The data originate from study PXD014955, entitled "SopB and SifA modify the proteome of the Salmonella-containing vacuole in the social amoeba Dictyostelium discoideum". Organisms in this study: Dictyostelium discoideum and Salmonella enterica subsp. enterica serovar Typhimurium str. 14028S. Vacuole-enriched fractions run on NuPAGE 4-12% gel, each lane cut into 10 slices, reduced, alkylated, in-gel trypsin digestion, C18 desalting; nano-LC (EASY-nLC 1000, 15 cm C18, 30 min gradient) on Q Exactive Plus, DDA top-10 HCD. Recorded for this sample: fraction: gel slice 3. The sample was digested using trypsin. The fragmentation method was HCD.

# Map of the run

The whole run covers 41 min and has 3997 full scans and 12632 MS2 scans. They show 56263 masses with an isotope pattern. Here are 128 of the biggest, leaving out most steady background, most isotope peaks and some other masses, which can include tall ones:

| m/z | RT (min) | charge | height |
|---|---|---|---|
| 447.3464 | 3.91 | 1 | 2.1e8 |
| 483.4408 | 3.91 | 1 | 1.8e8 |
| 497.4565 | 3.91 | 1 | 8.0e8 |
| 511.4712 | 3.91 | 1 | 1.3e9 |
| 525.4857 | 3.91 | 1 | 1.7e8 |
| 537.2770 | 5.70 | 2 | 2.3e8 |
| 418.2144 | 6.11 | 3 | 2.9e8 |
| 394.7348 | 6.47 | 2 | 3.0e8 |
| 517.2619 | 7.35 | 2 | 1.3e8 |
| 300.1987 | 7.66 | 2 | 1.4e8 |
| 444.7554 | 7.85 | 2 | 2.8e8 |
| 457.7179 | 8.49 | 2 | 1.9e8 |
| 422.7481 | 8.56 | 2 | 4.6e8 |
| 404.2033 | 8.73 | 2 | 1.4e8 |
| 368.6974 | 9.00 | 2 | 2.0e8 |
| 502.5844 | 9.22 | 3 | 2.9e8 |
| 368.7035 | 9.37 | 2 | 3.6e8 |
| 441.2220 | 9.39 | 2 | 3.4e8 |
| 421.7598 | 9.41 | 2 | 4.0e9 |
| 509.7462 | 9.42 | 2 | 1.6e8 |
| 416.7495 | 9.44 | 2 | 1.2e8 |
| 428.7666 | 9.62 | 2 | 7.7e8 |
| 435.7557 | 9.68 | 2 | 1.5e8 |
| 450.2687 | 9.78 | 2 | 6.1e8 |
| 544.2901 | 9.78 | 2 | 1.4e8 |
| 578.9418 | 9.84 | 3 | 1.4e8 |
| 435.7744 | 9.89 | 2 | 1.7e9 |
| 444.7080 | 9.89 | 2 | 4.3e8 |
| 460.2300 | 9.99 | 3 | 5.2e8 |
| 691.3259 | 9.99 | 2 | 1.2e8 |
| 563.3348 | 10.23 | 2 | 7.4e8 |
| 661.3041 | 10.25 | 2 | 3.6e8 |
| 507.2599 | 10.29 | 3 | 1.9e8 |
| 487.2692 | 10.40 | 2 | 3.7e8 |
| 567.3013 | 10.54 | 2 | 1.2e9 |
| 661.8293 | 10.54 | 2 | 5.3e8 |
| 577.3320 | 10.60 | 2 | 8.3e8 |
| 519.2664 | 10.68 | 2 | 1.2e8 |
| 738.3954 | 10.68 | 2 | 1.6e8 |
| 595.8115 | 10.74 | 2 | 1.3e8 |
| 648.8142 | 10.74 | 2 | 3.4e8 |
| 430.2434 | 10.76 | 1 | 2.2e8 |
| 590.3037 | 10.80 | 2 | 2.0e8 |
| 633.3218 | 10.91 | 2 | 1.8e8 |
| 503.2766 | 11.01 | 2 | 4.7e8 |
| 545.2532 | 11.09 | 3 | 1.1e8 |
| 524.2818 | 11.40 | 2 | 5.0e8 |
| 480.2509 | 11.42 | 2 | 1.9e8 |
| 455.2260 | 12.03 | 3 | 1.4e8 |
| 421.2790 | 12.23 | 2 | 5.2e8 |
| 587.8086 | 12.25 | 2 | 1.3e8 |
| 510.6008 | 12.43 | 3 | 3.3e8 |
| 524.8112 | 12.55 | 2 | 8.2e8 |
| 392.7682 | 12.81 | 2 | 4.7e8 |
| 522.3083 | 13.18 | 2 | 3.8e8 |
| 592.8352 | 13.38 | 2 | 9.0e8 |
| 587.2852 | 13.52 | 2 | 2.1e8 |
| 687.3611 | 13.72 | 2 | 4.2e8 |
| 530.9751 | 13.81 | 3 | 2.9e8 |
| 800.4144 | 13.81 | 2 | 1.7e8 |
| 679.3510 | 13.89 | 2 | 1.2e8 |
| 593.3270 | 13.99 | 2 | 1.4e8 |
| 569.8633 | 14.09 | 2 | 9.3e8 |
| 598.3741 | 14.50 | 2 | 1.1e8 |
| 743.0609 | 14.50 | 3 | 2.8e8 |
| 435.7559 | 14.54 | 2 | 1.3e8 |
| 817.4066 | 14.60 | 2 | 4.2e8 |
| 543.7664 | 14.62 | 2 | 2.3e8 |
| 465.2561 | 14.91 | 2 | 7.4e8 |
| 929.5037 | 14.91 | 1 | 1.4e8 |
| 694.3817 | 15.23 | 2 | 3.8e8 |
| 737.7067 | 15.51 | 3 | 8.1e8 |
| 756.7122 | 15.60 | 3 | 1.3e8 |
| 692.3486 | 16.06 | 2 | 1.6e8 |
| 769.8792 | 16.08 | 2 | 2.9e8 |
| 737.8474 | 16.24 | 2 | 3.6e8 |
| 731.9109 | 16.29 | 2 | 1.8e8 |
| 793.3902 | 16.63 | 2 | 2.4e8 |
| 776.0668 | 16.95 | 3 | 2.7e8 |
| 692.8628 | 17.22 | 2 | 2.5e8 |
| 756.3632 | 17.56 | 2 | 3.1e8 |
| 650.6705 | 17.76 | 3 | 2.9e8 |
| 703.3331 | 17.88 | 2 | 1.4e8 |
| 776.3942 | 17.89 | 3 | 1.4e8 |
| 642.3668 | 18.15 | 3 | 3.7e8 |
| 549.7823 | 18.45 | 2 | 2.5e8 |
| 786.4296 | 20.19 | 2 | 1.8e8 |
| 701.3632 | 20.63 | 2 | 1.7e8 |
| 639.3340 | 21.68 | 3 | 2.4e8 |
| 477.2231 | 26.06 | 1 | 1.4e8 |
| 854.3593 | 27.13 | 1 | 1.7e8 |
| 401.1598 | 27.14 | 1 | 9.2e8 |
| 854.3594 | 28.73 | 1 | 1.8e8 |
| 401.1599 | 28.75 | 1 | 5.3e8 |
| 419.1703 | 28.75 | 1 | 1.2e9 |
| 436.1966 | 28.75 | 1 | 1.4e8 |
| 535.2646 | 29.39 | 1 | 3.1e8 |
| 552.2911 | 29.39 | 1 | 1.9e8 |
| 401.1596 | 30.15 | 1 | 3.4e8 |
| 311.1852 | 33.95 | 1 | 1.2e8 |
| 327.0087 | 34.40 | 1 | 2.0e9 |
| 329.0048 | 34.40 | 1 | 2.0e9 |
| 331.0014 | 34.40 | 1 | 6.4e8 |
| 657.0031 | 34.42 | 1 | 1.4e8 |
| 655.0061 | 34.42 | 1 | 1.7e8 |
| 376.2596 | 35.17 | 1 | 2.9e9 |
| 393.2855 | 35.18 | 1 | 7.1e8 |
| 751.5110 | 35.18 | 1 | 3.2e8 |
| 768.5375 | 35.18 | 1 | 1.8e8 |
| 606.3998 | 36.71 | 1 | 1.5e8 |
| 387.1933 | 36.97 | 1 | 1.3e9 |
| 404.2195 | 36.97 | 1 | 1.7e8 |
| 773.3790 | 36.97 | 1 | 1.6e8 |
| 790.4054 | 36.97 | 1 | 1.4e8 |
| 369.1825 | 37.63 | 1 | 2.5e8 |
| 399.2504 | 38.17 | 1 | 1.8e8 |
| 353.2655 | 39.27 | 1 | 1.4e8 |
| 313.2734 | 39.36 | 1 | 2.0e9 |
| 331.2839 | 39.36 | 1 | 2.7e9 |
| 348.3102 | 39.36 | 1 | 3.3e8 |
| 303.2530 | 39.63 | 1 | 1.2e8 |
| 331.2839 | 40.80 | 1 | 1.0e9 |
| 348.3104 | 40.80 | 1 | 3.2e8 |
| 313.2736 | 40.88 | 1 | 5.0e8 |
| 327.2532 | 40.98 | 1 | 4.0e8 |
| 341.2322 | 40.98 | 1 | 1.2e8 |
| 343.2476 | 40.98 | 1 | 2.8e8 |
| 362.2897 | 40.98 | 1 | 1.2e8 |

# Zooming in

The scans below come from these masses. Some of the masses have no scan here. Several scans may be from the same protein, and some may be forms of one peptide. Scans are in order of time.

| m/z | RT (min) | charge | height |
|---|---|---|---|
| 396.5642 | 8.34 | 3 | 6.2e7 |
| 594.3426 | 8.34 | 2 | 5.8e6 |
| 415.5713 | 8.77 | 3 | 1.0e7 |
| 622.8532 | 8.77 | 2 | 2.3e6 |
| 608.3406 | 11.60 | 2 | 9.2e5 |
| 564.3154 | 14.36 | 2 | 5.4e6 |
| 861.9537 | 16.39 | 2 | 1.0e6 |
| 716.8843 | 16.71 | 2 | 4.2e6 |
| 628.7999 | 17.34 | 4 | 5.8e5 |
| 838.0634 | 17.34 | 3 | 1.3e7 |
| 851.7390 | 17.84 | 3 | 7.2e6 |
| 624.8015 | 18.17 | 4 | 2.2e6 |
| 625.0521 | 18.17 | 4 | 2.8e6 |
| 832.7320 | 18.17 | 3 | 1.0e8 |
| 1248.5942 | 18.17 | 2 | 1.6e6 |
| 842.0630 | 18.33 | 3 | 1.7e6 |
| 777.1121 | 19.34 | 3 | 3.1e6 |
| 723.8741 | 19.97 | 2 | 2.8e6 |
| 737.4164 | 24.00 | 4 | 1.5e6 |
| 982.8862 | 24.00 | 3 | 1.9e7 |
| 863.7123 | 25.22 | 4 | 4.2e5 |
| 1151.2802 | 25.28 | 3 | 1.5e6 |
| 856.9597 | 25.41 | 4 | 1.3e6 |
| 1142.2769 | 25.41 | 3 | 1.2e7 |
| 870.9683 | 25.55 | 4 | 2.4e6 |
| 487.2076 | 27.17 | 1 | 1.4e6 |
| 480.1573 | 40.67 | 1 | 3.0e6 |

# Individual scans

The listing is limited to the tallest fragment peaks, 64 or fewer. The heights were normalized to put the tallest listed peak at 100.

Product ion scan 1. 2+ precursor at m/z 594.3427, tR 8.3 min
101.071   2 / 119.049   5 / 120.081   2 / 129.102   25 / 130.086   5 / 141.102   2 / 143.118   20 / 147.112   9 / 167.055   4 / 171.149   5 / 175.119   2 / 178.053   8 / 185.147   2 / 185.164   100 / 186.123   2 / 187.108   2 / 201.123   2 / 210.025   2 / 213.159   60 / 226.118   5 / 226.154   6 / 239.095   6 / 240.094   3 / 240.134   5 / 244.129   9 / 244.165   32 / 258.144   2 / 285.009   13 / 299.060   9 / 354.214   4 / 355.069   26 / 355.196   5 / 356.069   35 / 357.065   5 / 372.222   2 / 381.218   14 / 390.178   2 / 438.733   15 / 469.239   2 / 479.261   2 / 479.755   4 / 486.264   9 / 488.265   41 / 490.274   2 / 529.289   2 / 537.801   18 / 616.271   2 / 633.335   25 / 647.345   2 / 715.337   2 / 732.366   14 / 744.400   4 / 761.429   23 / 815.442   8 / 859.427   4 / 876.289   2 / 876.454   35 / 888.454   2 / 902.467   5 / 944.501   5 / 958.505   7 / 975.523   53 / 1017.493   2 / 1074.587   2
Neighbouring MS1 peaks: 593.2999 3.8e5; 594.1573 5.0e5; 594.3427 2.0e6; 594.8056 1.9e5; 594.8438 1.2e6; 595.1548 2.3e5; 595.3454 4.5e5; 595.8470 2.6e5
Best hit: LVVDKFNQPK
Certainty: confident, 99%
Close rivals: n/a
Fragment ions: 101.071 = immonium Q | 120.081 = immonium F | 129.102 = y1-H2O | 130.086 = y1-NH3 | 147.112 = y1 | 185.164 = a2 | 213.159 = b2 | 226.118 = int. QP | 226.154 = y2-H2O | 244.129 = int. DK | 244.165 = y2 | 354.214 = y3-H2O | 355.196 = y3-NH3 | 372.222 = y3 | 381.218 = y6++ | 390.178 = int. FNQ | 438.733 = y7++ | 469.239 = y4-NH3 | 479.261 = y8-H2O++ | 479.755 = y8-NH3++ | 486.264 = y4 | 488.265 = y8++ | 529.289 = y9-NH3++ | 537.801 = y9++ | 633.335 = y5 | 744.400 = y6-NH3 | 761.429 = y6 | 859.427 = y7-NH3 | 876.454 = y7 | 958.505 = y8-NH3 | 975.523 = y8 | 1074.587 = y9

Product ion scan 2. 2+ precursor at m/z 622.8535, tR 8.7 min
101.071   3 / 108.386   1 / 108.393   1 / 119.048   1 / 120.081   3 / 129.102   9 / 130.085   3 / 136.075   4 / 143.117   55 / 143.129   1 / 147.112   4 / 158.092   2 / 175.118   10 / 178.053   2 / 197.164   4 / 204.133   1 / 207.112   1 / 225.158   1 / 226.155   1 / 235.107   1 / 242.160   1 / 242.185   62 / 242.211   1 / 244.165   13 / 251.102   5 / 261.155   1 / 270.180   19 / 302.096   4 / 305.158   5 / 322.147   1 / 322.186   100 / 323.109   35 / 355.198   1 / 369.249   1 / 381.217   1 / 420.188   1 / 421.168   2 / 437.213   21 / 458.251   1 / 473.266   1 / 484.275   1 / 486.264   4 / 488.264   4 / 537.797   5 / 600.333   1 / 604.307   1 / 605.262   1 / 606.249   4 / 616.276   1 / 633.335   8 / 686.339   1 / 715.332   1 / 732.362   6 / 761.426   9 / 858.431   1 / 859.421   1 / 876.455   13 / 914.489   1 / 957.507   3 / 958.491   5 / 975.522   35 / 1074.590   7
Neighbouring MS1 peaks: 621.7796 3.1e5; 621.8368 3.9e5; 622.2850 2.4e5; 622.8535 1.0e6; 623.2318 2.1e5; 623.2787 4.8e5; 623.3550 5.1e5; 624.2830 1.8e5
Compared with scan 1, this peptide measures about 57.02 Da heavier. Recurring here: that scan's y5, y6, y6++, y7, y8, y8++, y9 and y9++. Shifted by that mass: that scan's b2 to 270.180.
Best hit: (cam)-LVVDKFNQPK
Certainty: fairly confident, 85%
Close rivals: something unlisted [doubtful, 15%]
Fragment ions: 101.071 = immonium Q | 120.081 = immonium F | 129.102 = y1-H2O | 130.085 = y1-NH3 | 143.117 = a1 | 147.112 = y1 | 226.155 = y2-H2O | 242.185 = a2 | 244.165 = y2 | 270.180 = b2 | 355.198 = y3-NH3 | 369.249 = b3 | 381.217 = y6++ | 484.275 = b4 | 486.264 = y4 | 488.264 = y8++ | 537.797 = y9++ | 633.335 = y5 | 761.426 = y6 | 859.421 = y7-NH3 | 876.455 = y7 | 957.507 = y8-H2O | 958.491 = y8-NH3 | 975.522 = y8 | 1074.590 = y9

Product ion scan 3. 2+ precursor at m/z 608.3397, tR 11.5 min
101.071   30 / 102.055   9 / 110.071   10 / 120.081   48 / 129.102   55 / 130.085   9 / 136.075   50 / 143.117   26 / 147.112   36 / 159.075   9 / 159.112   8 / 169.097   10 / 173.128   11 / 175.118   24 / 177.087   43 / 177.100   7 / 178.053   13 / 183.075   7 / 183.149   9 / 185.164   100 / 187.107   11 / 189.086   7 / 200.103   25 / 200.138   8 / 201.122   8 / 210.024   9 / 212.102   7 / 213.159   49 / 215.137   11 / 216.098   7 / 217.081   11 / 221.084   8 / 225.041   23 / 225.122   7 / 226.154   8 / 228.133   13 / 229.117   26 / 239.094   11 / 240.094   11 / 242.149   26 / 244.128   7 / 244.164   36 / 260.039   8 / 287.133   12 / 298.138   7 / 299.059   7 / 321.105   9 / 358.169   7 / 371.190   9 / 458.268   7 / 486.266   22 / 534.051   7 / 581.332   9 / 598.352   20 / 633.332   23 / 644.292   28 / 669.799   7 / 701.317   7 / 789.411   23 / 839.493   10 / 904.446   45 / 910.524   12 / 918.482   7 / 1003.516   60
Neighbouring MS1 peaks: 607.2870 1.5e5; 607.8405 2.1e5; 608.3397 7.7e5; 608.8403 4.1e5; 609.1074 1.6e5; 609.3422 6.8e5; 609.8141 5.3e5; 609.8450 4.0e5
Relative to scan 1, the neutral mass is about 27.99 Da heavier. The peaks in common include scan 1's b2, y1, y2, y4 and y5. Moved by the same mass: scan 1's y7 to 904.446, y8 to 1003.516.
Best hit: LVVDK(fo)FNQPK
Certainty: fairly confident, 90%
Close rivals: n/a
Fragment ions: 101.071 = immonium Q | 120.081 = immonium F | 129.102 = y1-H2O | 130.085 = y1-NH3 | 147.112 = y1 | 185.164 = a2 | 213.159 = b2 | 226.154 = y2-H2O | 244.164 = y2 | 371.190 = int. VDK(fo) | 486.266 = y4 | 633.332 = y5 | 904.446 = y7 | 1003.516 = y8

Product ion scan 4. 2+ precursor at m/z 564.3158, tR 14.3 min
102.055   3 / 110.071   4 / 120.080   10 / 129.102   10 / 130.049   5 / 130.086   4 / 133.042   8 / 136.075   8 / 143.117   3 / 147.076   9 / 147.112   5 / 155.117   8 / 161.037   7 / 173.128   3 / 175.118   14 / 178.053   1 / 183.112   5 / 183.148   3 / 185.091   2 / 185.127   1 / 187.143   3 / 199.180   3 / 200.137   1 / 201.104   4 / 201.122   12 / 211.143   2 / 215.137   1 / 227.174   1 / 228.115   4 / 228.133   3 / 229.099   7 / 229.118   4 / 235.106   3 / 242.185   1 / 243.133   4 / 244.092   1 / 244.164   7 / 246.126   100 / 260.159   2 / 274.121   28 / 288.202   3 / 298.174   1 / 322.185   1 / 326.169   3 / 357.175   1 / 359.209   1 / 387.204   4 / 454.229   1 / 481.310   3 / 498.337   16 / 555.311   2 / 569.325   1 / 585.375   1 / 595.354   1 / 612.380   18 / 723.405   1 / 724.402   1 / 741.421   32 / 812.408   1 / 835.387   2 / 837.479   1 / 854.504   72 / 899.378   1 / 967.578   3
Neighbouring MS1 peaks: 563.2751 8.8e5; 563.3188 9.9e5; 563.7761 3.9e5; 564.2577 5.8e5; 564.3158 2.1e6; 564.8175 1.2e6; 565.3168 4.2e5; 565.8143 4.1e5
Best hit: C(cam)IIENPIIR
Certainty: confident, 99%
Close rivals: n/a
Fragment ions: 102.055 = immonium E | 133.042 = a1 | 175.118 = y1 | 183.148 = int. PI-CO | 199.180 = int. II-CO | 211.143 = int. PI | 215.137 = int. IE-CO | 227.174 = int. II | 243.133 = int. IE | 244.092 = int. EN | 246.126 = a2 | 274.121 = b2 | 288.202 = y2 | 357.175 = int. IEN | 359.209 = a3 | 387.204 = b3 | 454.229 = int. IENP | 481.310 = y4-NH3 | 498.337 = y4 | 555.311 = parent-H2O++ | 595.354 = y5-NH3 | 612.380 = y5 | 723.405 = y6-H2O | 724.402 = y6-NH3 | 741.421 = y6 | 837.479 = y7-NH3 | 854.504 = y7

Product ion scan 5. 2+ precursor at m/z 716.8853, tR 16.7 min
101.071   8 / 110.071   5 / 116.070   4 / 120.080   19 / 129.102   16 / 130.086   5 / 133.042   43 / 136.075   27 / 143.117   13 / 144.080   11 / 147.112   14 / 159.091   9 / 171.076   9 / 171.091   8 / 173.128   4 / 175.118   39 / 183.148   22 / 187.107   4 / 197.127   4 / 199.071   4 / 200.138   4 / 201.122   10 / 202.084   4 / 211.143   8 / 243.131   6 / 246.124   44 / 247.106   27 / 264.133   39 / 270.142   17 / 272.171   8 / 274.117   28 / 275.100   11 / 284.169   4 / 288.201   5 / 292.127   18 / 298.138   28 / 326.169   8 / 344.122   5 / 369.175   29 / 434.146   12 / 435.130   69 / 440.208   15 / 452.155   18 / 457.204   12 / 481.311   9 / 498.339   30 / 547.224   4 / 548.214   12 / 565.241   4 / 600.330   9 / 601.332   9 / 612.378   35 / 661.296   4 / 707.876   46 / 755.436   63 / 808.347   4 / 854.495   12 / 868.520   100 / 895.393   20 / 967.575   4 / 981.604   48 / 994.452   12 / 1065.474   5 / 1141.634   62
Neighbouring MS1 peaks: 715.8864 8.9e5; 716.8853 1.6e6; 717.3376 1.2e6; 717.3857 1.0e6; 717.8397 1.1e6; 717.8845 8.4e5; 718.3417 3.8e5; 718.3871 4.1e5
Against scan 4, the neutral mass is about 305.14 Da heavier. Recurring here: scan 4's y1, y2, y4 and y5.
Best hit: QYC(cam)IIE(me)NPIIR
Certainty: fairly confident, 90%
Close rivals: n/a
Fragment ions: 101.071 = a1 | 133.042 = immonium C(cam) | 136.075 = immonium Y | 175.118 = y1 | 183.148 = int. PI-CO | 211.143 = int. PI | 264.133 = a2 | 274.117 = b2-H2O | 275.100 = b2-NH3 | 288.201 = y2 | 292.127 = b2 | 434.146 = b3-H2O | 435.130 = b3-NH3 | 452.155 = b3 | 481.311 = y4-NH3 | 498.339 = y4 | 548.214 = b4-NH3 | 565.241 = b4 | 612.378 = y5 | 661.296 = b5-NH3 | 707.876 = parent-H2O++ | 755.436 = y6 | 868.520 = y7 | 981.604 = y8 | 1141.634 = y9

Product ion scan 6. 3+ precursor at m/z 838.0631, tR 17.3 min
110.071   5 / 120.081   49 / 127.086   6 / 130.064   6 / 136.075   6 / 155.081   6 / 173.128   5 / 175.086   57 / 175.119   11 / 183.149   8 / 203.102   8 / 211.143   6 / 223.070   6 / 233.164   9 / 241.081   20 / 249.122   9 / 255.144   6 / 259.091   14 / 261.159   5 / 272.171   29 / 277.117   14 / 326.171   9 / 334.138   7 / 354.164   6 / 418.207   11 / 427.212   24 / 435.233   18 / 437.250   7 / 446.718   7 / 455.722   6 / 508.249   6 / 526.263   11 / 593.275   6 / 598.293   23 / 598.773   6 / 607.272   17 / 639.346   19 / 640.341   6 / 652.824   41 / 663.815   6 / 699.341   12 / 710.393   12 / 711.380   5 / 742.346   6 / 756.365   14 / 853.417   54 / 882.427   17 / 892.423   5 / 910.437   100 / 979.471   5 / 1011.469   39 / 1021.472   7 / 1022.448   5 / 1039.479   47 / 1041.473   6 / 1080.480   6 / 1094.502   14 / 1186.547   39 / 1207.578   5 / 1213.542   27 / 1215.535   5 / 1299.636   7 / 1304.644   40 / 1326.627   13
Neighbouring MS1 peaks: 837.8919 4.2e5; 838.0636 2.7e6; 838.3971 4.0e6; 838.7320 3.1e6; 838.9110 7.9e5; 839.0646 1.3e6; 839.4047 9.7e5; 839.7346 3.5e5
Best hit: TTVSHIAGDEW(ox)LFEGPGTYYPR
Certainty: fairly confident, 90%
Close rivals: n/a
Fragment ions: 110.071 = immonium H | 120.081 = immonium F | 127.086 = int. GP-CO | 136.075 = immonium Y | 155.081 = int. GP | 175.119 = y1 | 203.102 = b2 | 233.164 = int. LF-CO | 249.122 = int. FE-CO | 255.144 = y2-NH3 | 261.159 = int. LF | 272.171 = y2 | 277.117 = int. FE | 334.138 = int. FEG | 418.207 = y3-NH3 | 427.212 = y7++ | 435.233 = y3 | 437.250 = int. VSHI | 446.718 = y8-H2O++ | 455.722 = y8++ | 508.249 = b5-H2O | 526.263 = b5 | 598.293 = y4 | 607.272 = b11++ | 639.346 = b6 | 663.815 = b12++ | 699.341 = y5 | 742.346 = y12-H2O++ | 756.365 = y6 | 853.417 = y7 | 882.427 = b9 | 892.423 = y8-H2O | 910.437 = y8 | 1011.469 = b10 | 1021.472 = y9-H2O | 1022.448 = y9-NH3 | 1039.479 = y9 | 1186.547 = y10 | 1213.542 = b11 | 1299.636 = y11 | 1326.627 = b12

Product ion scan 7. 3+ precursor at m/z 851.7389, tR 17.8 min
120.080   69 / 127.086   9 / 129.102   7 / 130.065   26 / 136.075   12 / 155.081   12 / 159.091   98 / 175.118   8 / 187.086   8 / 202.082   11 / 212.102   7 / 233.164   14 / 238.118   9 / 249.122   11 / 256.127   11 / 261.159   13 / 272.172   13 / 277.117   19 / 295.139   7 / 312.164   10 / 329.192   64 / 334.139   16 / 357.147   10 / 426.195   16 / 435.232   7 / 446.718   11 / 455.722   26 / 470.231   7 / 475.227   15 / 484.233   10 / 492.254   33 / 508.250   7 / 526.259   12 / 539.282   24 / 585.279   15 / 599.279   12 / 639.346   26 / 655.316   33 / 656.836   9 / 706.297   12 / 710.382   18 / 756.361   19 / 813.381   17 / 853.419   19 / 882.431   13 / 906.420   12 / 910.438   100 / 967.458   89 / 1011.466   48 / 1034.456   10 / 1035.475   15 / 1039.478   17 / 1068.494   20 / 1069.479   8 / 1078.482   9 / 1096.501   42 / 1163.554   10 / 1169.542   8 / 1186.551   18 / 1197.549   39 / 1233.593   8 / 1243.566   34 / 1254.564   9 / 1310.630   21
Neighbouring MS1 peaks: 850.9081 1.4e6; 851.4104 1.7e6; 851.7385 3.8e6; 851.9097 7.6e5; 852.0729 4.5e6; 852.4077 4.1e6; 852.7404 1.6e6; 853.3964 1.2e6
Best hit: no reliable match

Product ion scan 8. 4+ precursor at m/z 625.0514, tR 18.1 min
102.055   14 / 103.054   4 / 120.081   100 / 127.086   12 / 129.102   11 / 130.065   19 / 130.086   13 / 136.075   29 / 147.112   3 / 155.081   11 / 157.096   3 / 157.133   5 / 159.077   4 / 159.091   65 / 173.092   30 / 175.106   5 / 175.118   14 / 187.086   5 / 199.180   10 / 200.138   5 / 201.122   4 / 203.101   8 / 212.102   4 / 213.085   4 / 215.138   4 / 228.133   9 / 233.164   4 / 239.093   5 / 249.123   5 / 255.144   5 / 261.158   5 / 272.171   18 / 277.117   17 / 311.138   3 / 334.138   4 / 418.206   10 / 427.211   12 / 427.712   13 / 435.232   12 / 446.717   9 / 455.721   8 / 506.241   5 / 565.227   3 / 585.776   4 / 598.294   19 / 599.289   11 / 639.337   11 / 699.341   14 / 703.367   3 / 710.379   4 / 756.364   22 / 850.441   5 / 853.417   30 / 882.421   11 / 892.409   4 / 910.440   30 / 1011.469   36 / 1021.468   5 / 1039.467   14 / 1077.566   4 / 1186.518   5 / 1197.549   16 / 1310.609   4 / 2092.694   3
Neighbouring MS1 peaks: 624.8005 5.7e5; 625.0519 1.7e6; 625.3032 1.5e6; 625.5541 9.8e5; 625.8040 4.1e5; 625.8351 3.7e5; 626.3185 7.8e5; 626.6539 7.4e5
Best hit: TTVSHIAGDEWLFEGPGTYYPR with an M+1 precursor
Certainty: confident, 99%
Close rivals: n/a
Fragment ions: 102.055 = immonium E | 120.081 = immonium F | 127.086 = int. GP-CO | 136.075 = immonium Y | 155.081 = int. GP | 159.077 = int. GT | 159.091 = immonium W | 175.106 = a2 | 175.118 = y1 | 201.122 = int. TV | 203.101 = b2 | 212.102 = int. GPG | 233.164 = int. LF-CO | 249.123 = int. FE-CO | 255.144 = y2-NH3 | 261.158 = int. LF | 272.171 = y2 | 277.117 = int. FE | 334.138 = int. FEG | 418.206 = y3-NH3 | 427.211 = y7++ | 427.712 = y7++ iso1 | 435.232 = y3 | 446.717 = y8-H2O++ | 455.721 = y8++ | 506.241 = b10++ | 598.294 = y4 | 639.337 = b6 | 699.341 = y5 | 710.379 = b7 | 756.364 = y6 | 853.417 = y7 | 882.421 = b9 | 910.440 = y8 | 1011.469 = b10 | 1021.468 = y9-H2O | 1039.467 = y9 | 1197.549 = b11

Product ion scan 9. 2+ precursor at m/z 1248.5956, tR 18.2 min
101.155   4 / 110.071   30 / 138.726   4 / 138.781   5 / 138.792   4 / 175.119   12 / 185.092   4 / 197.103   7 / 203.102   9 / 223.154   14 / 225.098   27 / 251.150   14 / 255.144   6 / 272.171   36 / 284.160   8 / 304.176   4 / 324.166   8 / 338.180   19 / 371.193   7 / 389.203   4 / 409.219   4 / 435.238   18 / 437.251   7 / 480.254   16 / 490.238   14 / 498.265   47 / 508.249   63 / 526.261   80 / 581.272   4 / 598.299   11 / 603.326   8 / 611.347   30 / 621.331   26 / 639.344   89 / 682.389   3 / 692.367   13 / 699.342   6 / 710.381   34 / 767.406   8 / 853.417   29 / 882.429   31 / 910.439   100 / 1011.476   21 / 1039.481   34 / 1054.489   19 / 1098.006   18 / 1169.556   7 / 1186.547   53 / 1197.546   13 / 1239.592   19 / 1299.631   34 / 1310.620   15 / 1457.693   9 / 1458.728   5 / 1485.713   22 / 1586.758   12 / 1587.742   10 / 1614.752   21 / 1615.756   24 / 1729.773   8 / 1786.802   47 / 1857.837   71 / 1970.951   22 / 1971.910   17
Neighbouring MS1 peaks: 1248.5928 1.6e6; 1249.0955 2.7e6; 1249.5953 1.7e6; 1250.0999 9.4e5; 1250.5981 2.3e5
Relative to scan 6, the neutral mass is about 15.99 Da lighter. Shared peaks include that scan's y3, y4, y5, y7, y8, y9, y10 and y11. Shifted by that mass: that scan's b11 to 1197.546, b12 to 1310.620.
Best hit: TTVSHIAGDEWLFEGPGTYYPR
Certainty: confident, 99%
Close rivals: n/a
Fragment ions: 110.071 = immonium H | 175.119 = y1 | 185.092 = b2-H2O | 197.103 = int. SH-CO | 203.102 = b2 | 223.154 = int. HI-CO | 225.098 = int. SH | 251.150 = int. HI | 255.144 = y2-NH3 | 272.171 = y2 | 284.160 = b3-H2O | 324.166 = int. VSH | 338.180 = int. SHI | 371.193 = b4-H2O | 389.203 = b4 | 409.219 = int. SHIA | 435.238 = y3 | 437.251 = int. VSHI | 498.265 = a5 | 508.249 = b5-H2O | 526.261 = b5 | 581.272 = y4-NH3 | 598.299 = y4 | 611.347 = a6 | 621.331 = b6-H2O | 639.344 = b6 | 682.389 = a7 | 692.367 = b7-H2O | 699.342 = y5 | 710.381 = b7 | 767.406 = b8 | 853.417 = y7 | 882.429 = b9 | 910.439 = y8 | 1011.476 = b10 | 1039.481 = y9 | 1054.489 = y18++ | 1098.006 = y19++ | 1169.556 = a11 | 1186.547 = y10 | 1197.546 = b11 | 1239.592 = parent-H2O++ | 1299.631 = y11 | 1310.620 = b12 | 1457.693 = b13 | 1485.713 = y12 | 1586.758 = b14 | 1614.752 = y13 | 1615.756 = y13 iso1 | 1729.773 = y14 | 1786.802 = y15 | 1857.837 = y16

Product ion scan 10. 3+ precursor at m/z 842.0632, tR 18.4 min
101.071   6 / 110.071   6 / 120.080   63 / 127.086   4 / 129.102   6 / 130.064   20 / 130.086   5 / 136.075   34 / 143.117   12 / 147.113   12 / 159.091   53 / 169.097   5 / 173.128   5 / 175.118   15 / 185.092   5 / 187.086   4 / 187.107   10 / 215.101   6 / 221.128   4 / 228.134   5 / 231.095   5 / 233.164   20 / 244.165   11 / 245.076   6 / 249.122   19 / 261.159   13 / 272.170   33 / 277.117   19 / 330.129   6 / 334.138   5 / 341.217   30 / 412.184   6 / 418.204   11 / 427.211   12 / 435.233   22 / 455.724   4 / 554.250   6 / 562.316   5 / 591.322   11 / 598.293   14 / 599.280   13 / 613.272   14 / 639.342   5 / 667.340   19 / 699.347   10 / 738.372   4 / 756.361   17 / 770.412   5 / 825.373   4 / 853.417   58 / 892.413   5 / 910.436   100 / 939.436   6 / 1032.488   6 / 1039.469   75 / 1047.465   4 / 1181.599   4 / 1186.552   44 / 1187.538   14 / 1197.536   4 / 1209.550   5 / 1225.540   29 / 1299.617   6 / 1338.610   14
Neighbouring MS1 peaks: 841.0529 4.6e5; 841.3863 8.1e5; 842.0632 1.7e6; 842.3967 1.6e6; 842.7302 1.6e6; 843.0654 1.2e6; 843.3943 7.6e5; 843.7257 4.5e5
Best hit: (fo)-TTVSHIAGDEWLFEGPGTYYPR
Certainty: doubtful, 30%
Close rivals: TTVS(fo)HIAGDEWLFEGPGTYYPR [doubtful, 20%]; TT(fo)VSHIAGDEWLFEGPGTYYPR [doubtful, 20%]; T(fo)TVSHIAGDEWLFEGPGTYYPR [doubtful, 20%]
Fragment ions (top candidate): 110.071 = immonium H | 120.080 = immonium F | 136.075 = immonium Y | 159.091 = immonium W | 169.097 = int. VS-H2O | 175.118 = y1 | 187.107 = int. VS | 231.095 = b2 | 233.164 = int. LF-CO | 245.076 = int. DE | 249.122 = int. FE-CO | 261.159 = int. LF | 272.170 = y2 | 277.117 = int. FE | 334.138 = int. FEG | 418.204 = y3-NH3 | 427.211 = y7++ | 435.233 = y3 | 455.724 = b9++ | 554.250 = b5 | 598.293 = y4 | 613.272 = b11++ | 639.342 = a6 | 667.340 = b6 | 699.347 = y5 | 738.372 = b7 | 756.361 = y6 | 853.417 = y7 | 892.413 = b9-H2O | 910.436 = b9 | 1039.469 = b10 | 1186.552 = y10 | 1225.540 = b11 | 1299.617 = y11 | 1338.610 = b12

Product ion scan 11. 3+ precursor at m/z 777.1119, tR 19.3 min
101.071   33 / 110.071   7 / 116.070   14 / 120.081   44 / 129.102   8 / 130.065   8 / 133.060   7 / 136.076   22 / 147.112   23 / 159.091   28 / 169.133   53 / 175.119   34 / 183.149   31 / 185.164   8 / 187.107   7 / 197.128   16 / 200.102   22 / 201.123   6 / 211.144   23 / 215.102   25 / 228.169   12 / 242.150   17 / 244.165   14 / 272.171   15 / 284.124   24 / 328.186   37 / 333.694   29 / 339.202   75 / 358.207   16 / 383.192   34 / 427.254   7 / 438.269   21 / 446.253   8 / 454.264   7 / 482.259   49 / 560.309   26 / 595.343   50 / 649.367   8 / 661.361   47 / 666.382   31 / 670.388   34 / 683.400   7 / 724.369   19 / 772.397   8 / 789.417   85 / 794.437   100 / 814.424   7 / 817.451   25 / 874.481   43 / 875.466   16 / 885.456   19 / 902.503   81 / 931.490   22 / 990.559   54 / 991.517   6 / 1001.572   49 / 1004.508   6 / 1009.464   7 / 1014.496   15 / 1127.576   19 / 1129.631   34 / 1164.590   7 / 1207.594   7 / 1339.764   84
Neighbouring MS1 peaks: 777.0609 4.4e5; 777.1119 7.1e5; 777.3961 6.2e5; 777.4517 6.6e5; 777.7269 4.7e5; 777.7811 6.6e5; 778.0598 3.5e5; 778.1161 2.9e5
Best hit: PGEVVIAQPVPLQVIQTNSALR
Certainty: confident, 99%
Close rivals: n/a
Fragment ions: 101.071 = immonium Q | 169.133 = int. PV-CO | 175.119 = y1 | 183.149 = int. PL-CO | 197.128 = int. PV | 200.102 = int. AQ | 211.144 = int. PL | 242.150 = int. LQ | 284.124 = b3 | 328.186 = int. EVV | 339.202 = int. PLQ | 383.192 = b4 | 438.269 = int. VPLQ | 454.264 = a5 | 482.259 = b5 | 560.309 = y5 | 595.343 = b6 | 661.361 = y6 | 666.382 = b7 | 670.388 = y12++ | 772.397 = y7-NH3 | 789.417 = y7 | 794.437 = b8 | 902.503 = y8 | 990.559 = b10 | 1001.572 = y9 | 1129.631 = y10 | 1339.764 = y12

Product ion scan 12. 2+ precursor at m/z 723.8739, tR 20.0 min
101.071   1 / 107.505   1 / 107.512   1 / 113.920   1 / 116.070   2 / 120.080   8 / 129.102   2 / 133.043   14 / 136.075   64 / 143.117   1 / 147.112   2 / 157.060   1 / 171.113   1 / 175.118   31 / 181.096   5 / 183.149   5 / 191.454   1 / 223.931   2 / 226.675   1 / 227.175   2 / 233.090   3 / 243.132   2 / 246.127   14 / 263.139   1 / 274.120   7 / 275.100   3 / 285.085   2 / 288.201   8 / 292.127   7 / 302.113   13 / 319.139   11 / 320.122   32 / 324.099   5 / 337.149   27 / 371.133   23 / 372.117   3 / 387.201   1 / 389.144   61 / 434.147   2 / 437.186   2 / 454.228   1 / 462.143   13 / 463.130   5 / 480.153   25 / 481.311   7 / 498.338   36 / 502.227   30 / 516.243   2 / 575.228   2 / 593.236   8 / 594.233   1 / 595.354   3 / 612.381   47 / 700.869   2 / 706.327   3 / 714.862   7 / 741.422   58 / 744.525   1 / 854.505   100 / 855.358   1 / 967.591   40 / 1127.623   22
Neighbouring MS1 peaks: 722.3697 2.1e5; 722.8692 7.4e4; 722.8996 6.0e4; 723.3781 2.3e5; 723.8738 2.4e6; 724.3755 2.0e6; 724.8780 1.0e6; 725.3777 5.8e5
Compared with scan 5, the neutral mass is about 13.98 Da heavier. The peaks in common include scan 5's y1, y2, y4 and y5.
Best hit: (fo)-QYC(cam)IIENPIIR
Certainty: leaning, 80%
Close rivals: something unlisted [doubtful, 20%]
Fragment ions: 101.071 = immonium Q | 133.043 = immonium C(cam) | 136.075 = immonium Y | 157.060 = b1 | 175.118 = y1 | 227.175 = int. II | 243.132 = int. IE | 246.127 = int. C(cam)I-CO | 274.120 = int. C(cam)I | 288.201 = y2 | 292.127 = a2 | 302.113 = b2-H2O | 320.122 = b2 | 324.099 = int. YC(cam) | 387.201 = int. C(cam)II | 437.186 = int. YC(cam)I | 454.228 = int. IENP | 462.143 = b3-H2O | 463.130 = b3-NH3 | 480.153 = b3 | 481.311 = y4-NH3 | 498.338 = y4 | 516.243 = int. C(cam)IIE | 575.228 = b4-H2O | 593.236 = b4 | 595.354 = y5-NH3 | 612.381 = y5 | 706.327 = b5 | 714.862 = parent-H2O++ | 741.422 = y6 | 854.505 = y7 | 967.591 = y8 | 1127.623 = y9

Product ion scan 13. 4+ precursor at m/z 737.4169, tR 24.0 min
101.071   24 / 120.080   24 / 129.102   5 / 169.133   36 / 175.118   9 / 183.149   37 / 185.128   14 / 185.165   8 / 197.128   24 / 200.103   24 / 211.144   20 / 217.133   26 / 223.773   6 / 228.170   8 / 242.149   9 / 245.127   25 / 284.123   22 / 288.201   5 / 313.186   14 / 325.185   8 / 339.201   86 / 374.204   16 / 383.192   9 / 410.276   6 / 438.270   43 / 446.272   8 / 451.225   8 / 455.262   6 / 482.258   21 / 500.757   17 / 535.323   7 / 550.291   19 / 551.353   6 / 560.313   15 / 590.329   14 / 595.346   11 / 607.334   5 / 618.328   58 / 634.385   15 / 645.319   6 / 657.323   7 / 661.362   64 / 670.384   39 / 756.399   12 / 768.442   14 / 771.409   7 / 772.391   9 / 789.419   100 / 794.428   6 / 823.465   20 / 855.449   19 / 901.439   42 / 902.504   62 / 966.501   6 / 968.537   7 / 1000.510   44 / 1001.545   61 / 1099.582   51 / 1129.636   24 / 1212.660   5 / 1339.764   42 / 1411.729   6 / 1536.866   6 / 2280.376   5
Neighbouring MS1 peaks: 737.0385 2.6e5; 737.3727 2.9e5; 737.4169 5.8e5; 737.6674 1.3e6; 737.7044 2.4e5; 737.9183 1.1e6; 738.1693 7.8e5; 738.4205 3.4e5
Relative to scan 11, this peptide measures about 617.32 Da heavier. The peaks in common include scan 11's y1, y5, y6, y7, y8, y10, y12 and y12++. Moved by the same mass: that scan's b3 to 901.439 (b8 here), b4 to 1000.510 (b9 here), b5 to 1099.582 (b10 here), b6 to 1212.660 (b11 here).
Best hit: PFPLYPGEVVIAQPVPLQVIQTNSALR
Certainty: confident, 99%
Close rivals: n/a
Fragment ions: 101.071 = immonium Q | 120.080 = immonium F | 169.133 = int. PV-CO | 175.118 = y1 | 183.149 = int. PL-CO | 185.128 = int. IA | 197.128 = int. PV | 200.103 = int. AQ | 211.144 = int. PL | 217.133 = a2 | 242.149 = int. LQ | 245.127 = b2 | 284.123 = int. PGE | 288.201 = y2 | 313.186 = int. IAQ | 325.185 = int. QPV | 339.201 = int. PLQ | 374.204 = int. PLY | 383.192 = int. PGEV | 438.270 = int. VPLQ | 446.272 = y4 | 455.262 = b4 | 482.258 = int. PGEVV | 535.323 = int. PVPLQ | 551.353 = int. PLQVI | 560.313 = y5 | 590.329 = a5 | 595.346 = int. PGEVVI | 618.328 = b5 | 634.385 = int. PVPLQV | 657.323 = int. PLYPGE | 661.362 = y6 | 670.384 = y12++ | 768.442 = y14++ | 771.409 = y7-H2O | 772.391 = b7 | 789.419 = y7 | 823.465 = y15-H2O++ | 901.439 = b8 | 902.504 = y8 | 1000.510 = b9 | 1099.582 = b10 | 1129.636 = y10 | 1212.660 = b11 | 1339.764 = y12

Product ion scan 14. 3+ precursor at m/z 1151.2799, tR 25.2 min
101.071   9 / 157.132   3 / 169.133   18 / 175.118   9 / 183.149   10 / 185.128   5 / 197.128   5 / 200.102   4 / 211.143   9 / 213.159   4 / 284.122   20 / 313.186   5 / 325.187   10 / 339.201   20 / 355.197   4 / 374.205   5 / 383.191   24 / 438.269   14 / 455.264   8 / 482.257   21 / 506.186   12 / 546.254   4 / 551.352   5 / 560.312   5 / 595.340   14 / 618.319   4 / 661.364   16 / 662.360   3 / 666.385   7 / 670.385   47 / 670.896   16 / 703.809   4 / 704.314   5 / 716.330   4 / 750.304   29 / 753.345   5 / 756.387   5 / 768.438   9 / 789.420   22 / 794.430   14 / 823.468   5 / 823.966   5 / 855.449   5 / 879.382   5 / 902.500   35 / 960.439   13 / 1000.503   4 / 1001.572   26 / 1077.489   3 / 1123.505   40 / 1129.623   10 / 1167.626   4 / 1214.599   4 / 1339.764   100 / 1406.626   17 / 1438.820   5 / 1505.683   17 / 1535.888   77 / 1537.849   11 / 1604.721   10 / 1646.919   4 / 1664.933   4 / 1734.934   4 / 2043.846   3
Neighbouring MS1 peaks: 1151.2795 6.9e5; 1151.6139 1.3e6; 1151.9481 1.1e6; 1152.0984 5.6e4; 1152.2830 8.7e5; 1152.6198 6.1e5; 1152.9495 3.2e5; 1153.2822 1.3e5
Compared with scan 13, the neutral mass is about 505.18 Da heavier. The peaks in common include that scan's y5, y6, y7, y8, y10, y12, y12++ and y14++. Shifted by that mass: scan 13's b2 to 750.304 (b6 here), b4 to 960.439 (b8 here), b5 to 1123.505 (b9 here), b8 to 1406.626 (b12 here), b9 to 1505.683 (b13 here).
Best hit: (fo)-FSQDPFPLYPGEVVIAQPVPLQVIQTNSALR
Certainty: fairly confident, 85%
Close rivals: something unlisted [doubtful, 15%]
Fragment ions: 101.071 = immonium Q | 157.132 = int. IA-CO | 169.133 = int. PV-CO | 175.118 = y1 | 183.149 = int. PL-CO | 185.128 = int. IA | 197.128 = int. PV | 200.102 = int. AQ | 211.143 = int. PL | 213.159 = int. VI | 284.122 = int. PGE | 313.186 = int. IAQ | 325.187 = int. QPV | 339.201 = int. PLQ | 374.205 = int. PLY | 383.191 = int. PGEV | 438.269 = int. VPLQ | 455.264 = int. PFPL | 482.257 = int. PGEVV | 506.186 = b4 | 551.352 = int. PLQVI | 560.312 = y5 | 595.340 = int. PGEVVI | 661.364 = y6 | 670.385 = y12++ | 750.304 = b6 | 768.438 = y14++ | 789.420 = y7 | 823.468 = y15-H2O++ | 823.966 = y15-NH3++ | 902.500 = y8 | 960.439 = b8 | 1001.572 = y9 | 1123.505 = b9 | 1129.623 = y10 | 1339.764 = y12 | 1406.626 = b12 | 1438.820 = y13 | 1505.683 = b13 | 1535.888 = y14 | 1646.919 = y15-NH3

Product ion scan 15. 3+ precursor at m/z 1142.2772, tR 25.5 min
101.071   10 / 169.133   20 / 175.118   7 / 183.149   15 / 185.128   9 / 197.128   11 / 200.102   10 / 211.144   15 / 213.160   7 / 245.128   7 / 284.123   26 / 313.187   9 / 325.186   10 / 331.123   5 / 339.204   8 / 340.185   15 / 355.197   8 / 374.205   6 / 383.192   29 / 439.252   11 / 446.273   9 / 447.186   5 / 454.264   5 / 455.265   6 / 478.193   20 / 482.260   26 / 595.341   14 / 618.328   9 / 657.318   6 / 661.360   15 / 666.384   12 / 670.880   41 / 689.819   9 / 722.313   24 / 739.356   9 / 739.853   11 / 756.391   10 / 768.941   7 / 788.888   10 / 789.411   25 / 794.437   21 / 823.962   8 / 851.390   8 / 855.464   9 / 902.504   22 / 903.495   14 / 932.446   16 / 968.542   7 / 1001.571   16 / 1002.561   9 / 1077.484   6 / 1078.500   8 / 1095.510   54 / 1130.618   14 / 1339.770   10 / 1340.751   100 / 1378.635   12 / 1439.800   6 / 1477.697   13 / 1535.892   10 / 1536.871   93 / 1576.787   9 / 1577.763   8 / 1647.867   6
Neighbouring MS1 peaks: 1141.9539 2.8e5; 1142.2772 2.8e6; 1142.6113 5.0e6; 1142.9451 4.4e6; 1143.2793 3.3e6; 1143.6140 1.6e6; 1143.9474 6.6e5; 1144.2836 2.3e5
Compared with scan 14, this peptide measures about 27.01 Da lighter. The peaks in common include that scan's y1, y6, y7, y8 and y9.
Best hit: FSQDPFPLYPGEVVIAQPVPLQ(deam)VIQTNSALR
Certainty: confident, 98%
Close rivals: n/a
Fragment ions: 101.071 = immonium Q | 169.133 = int. PV-CO | 175.118 = y1 | 183.149 = int. PL-CO | 185.128 = int. IA | 197.128 = int. PV | 200.102 = int. AQ | 211.144 = int. PL | 213.160 = int. VI | 245.128 = int. PF | 284.123 = int. PGE | 313.187 = int. IAQ | 325.186 = int. QPV | 331.123 = int. SQD | 340.185 = int. PLQ(deam) | 374.205 = int. PLY | 383.192 = int. PGEV | 439.252 = int. VPLQ(deam) | 446.273 = y4 | 447.186 = int. YPGE | 455.265 = int. PFPL | 478.193 = b4 | 482.260 = int. PGEVV | 595.341 = int. PGEVVI | 618.328 = int. PFPLY | 657.318 = int. PLYPGE | 661.360 = y6 | 670.880 = y12++ | 722.313 = b6 | 768.941 = y14++ | 789.411 = y7 | 823.962 = y15-H2O++ | 902.504 = y8 | 932.446 = b8 | 1001.571 = y9 | 1095.510 = b9 | 1130.618 = y10 | 1340.751 = y12 | 1378.635 = b12 | 1477.697 = b13 | 1536.871 = y14

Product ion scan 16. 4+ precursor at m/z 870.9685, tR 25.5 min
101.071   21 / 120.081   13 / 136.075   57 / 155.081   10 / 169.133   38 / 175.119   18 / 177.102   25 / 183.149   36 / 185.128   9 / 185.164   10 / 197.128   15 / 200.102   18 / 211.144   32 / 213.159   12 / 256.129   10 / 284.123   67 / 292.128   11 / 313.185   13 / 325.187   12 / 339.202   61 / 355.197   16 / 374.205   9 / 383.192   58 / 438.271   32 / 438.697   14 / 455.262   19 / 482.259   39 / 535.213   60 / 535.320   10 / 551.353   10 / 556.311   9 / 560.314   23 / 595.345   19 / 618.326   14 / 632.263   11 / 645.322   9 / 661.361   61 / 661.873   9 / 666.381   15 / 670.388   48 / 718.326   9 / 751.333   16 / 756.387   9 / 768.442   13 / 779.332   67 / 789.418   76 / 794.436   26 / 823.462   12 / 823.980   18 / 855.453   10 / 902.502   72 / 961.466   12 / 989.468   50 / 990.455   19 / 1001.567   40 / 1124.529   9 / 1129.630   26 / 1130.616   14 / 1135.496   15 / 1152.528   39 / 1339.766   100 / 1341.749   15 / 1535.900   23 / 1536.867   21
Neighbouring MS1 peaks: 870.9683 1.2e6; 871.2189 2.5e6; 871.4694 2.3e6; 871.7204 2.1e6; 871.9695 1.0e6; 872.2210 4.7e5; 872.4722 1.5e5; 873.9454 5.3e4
Against scan 14, the neutral mass is about 29.03 Da heavier. The peaks in common include that scan's y7, y8, y9, y10, y12, y12++, y14 and y14++. Shifted by that mass: scan 14's b4 to 535.213, b6 to 779.332, b8 to 989.468, b9 to 1152.528.
Best hit: (cam)-FSQDPFPLYPGEVVIAQPVPLQVIQTNSALR
Certainty: tentative, 55%
Close rivals: FSQD(cam)PFPLYPGEVVIAQPVPLQVIQTNSALR [doubtful, 10%]; something unlisted [doubtful, 35%]
Fragment ions (top candidate): 101.071 = immonium Q | 120.081 = immonium F | 136.075 = immonium Y | 155.081 = int. PG | 169.133 = int. PV-CO | 175.119 = y1 | 177.102 = a1 | 183.149 = int. PL-CO | 185.128 = int. IA | 185.164 = int. VI-CO | 197.128 = int. PV | 200.102 = int. AQ | 211.144 = int. PL | 213.159 = int. VI | 284.123 = int. PGE | 292.128 = b2 | 313.185 = int. IAQ | 325.187 = int. QPV | 339.202 = int. PLQ | 374.205 = int. PLY | 383.192 = int. PGEV | 438.271 = int. VPLQ | 455.262 = int. PFPL | 482.259 = int. PGEVV | 535.213 = b4 | 535.320 = int. PVPLQ | 551.353 = int. PLQVI | 556.311 = y10-H2O++ | 560.314 = y5 | 595.345 = int. PGEVVI | 618.326 = int. PFPLY | 632.263 = b5 | 661.361 = y6 | 661.873 = y12-NH3++ | 670.388 = y12++ | 768.442 = y14++ | 779.332 = b6 | 789.418 = y7 | 823.462 = y15-H2O++ | 902.502 = y8 | 989.468 = b8 | 1001.567 = y9 | 1129.630 = y10 | 1135.496 = b9-NH3 | 1152.528 = b9 | 1339.766 = y12 | 1535.900 = y14

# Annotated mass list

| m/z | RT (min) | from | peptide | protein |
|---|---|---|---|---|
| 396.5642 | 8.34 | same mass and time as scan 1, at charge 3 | LVVDKFNQPK | mvpB |
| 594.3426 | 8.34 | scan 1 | LVVDKFNQPK | mvpB |
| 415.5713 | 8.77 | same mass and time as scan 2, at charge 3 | (cam)-LVVDKFNQPK | mvpB |
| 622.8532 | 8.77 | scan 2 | (cam)-LVVDKFNQPK | mvpB |
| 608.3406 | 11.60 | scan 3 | LVVDK(fo)FNQPK | mvpB |
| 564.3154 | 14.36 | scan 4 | C(cam)IIENPIIR | mvpB |
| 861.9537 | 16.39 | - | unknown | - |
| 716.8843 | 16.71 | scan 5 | QYC(cam)IIE(me)NPIIR | mvpB |
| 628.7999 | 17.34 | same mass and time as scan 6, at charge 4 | TTVSHIAGDEW(ox)LFEGPGTYYPR | mvpB |
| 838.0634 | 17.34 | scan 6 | TTVSHIAGDEW(ox)LFEGPGTYYPR | mvpB |
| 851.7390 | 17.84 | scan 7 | unknown | - |
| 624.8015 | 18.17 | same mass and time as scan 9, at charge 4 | TTVSHIAGDEWLFEGPGTYYPR | mvpB |
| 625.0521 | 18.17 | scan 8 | TTVSHIAGDEWLFEGPGTYYPR with an M+1 precursor | mvpB |
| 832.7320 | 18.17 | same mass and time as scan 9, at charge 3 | TTVSHIAGDEWLFEGPGTYYPR | mvpB |
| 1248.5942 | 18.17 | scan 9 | TTVSHIAGDEWLFEGPGTYYPR | mvpB |
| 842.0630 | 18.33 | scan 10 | (fo)-TTVSHIAGDEWLFEGPGTYYPR (site uncertain) | mvpB |
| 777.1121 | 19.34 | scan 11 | PGEVVIAQPVPLQVIQTNSALR | mvpB |
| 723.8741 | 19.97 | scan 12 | (fo)-QYC(cam)IIENPIIR (uncertain) | mvpB, if the peptide is right |
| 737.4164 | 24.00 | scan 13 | PFPLYPGEVVIAQPVPLQVIQTNSALR | mvpB |
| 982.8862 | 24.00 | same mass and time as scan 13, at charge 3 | PFPLYPGEVVIAQPVPLQVIQTNSALR | mvpB |
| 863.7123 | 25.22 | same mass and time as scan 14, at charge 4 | (fo)-FSQDPFPLYPGEVVIAQPVPLQVIQTNSALR | mvpB |
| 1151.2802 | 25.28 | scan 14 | (fo)-FSQDPFPLYPGEVVIAQPVPLQVIQTNSALR | mvpB |
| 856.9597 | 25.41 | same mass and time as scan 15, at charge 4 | FSQDPFPLYPGEVVIAQPVPLQ(deam)VIQTNSALR | mvpB |
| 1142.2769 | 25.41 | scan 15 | FSQDPFPLYPGEVVIAQPVPLQ(deam)VIQTNSALR | mvpB |
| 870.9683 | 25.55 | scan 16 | (cam)-FSQDPFPLYPGEVVIAQPVPLQVIQTNSALR (uncertain) | mvpB, if the peptide is right |
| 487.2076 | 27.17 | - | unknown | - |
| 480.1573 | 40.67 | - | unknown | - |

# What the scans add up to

- Scans 1, 2, 3, 4, 5, 6, 8, 9, 10, 11, 13, 14 and 15: 7 peptides of Major vault protein beta (mvpB, P54659). These scans cover residues 61-71, 77-86, 96-126 and 141-162 of its 846 residues. Scans 12 and 16 may belong here too.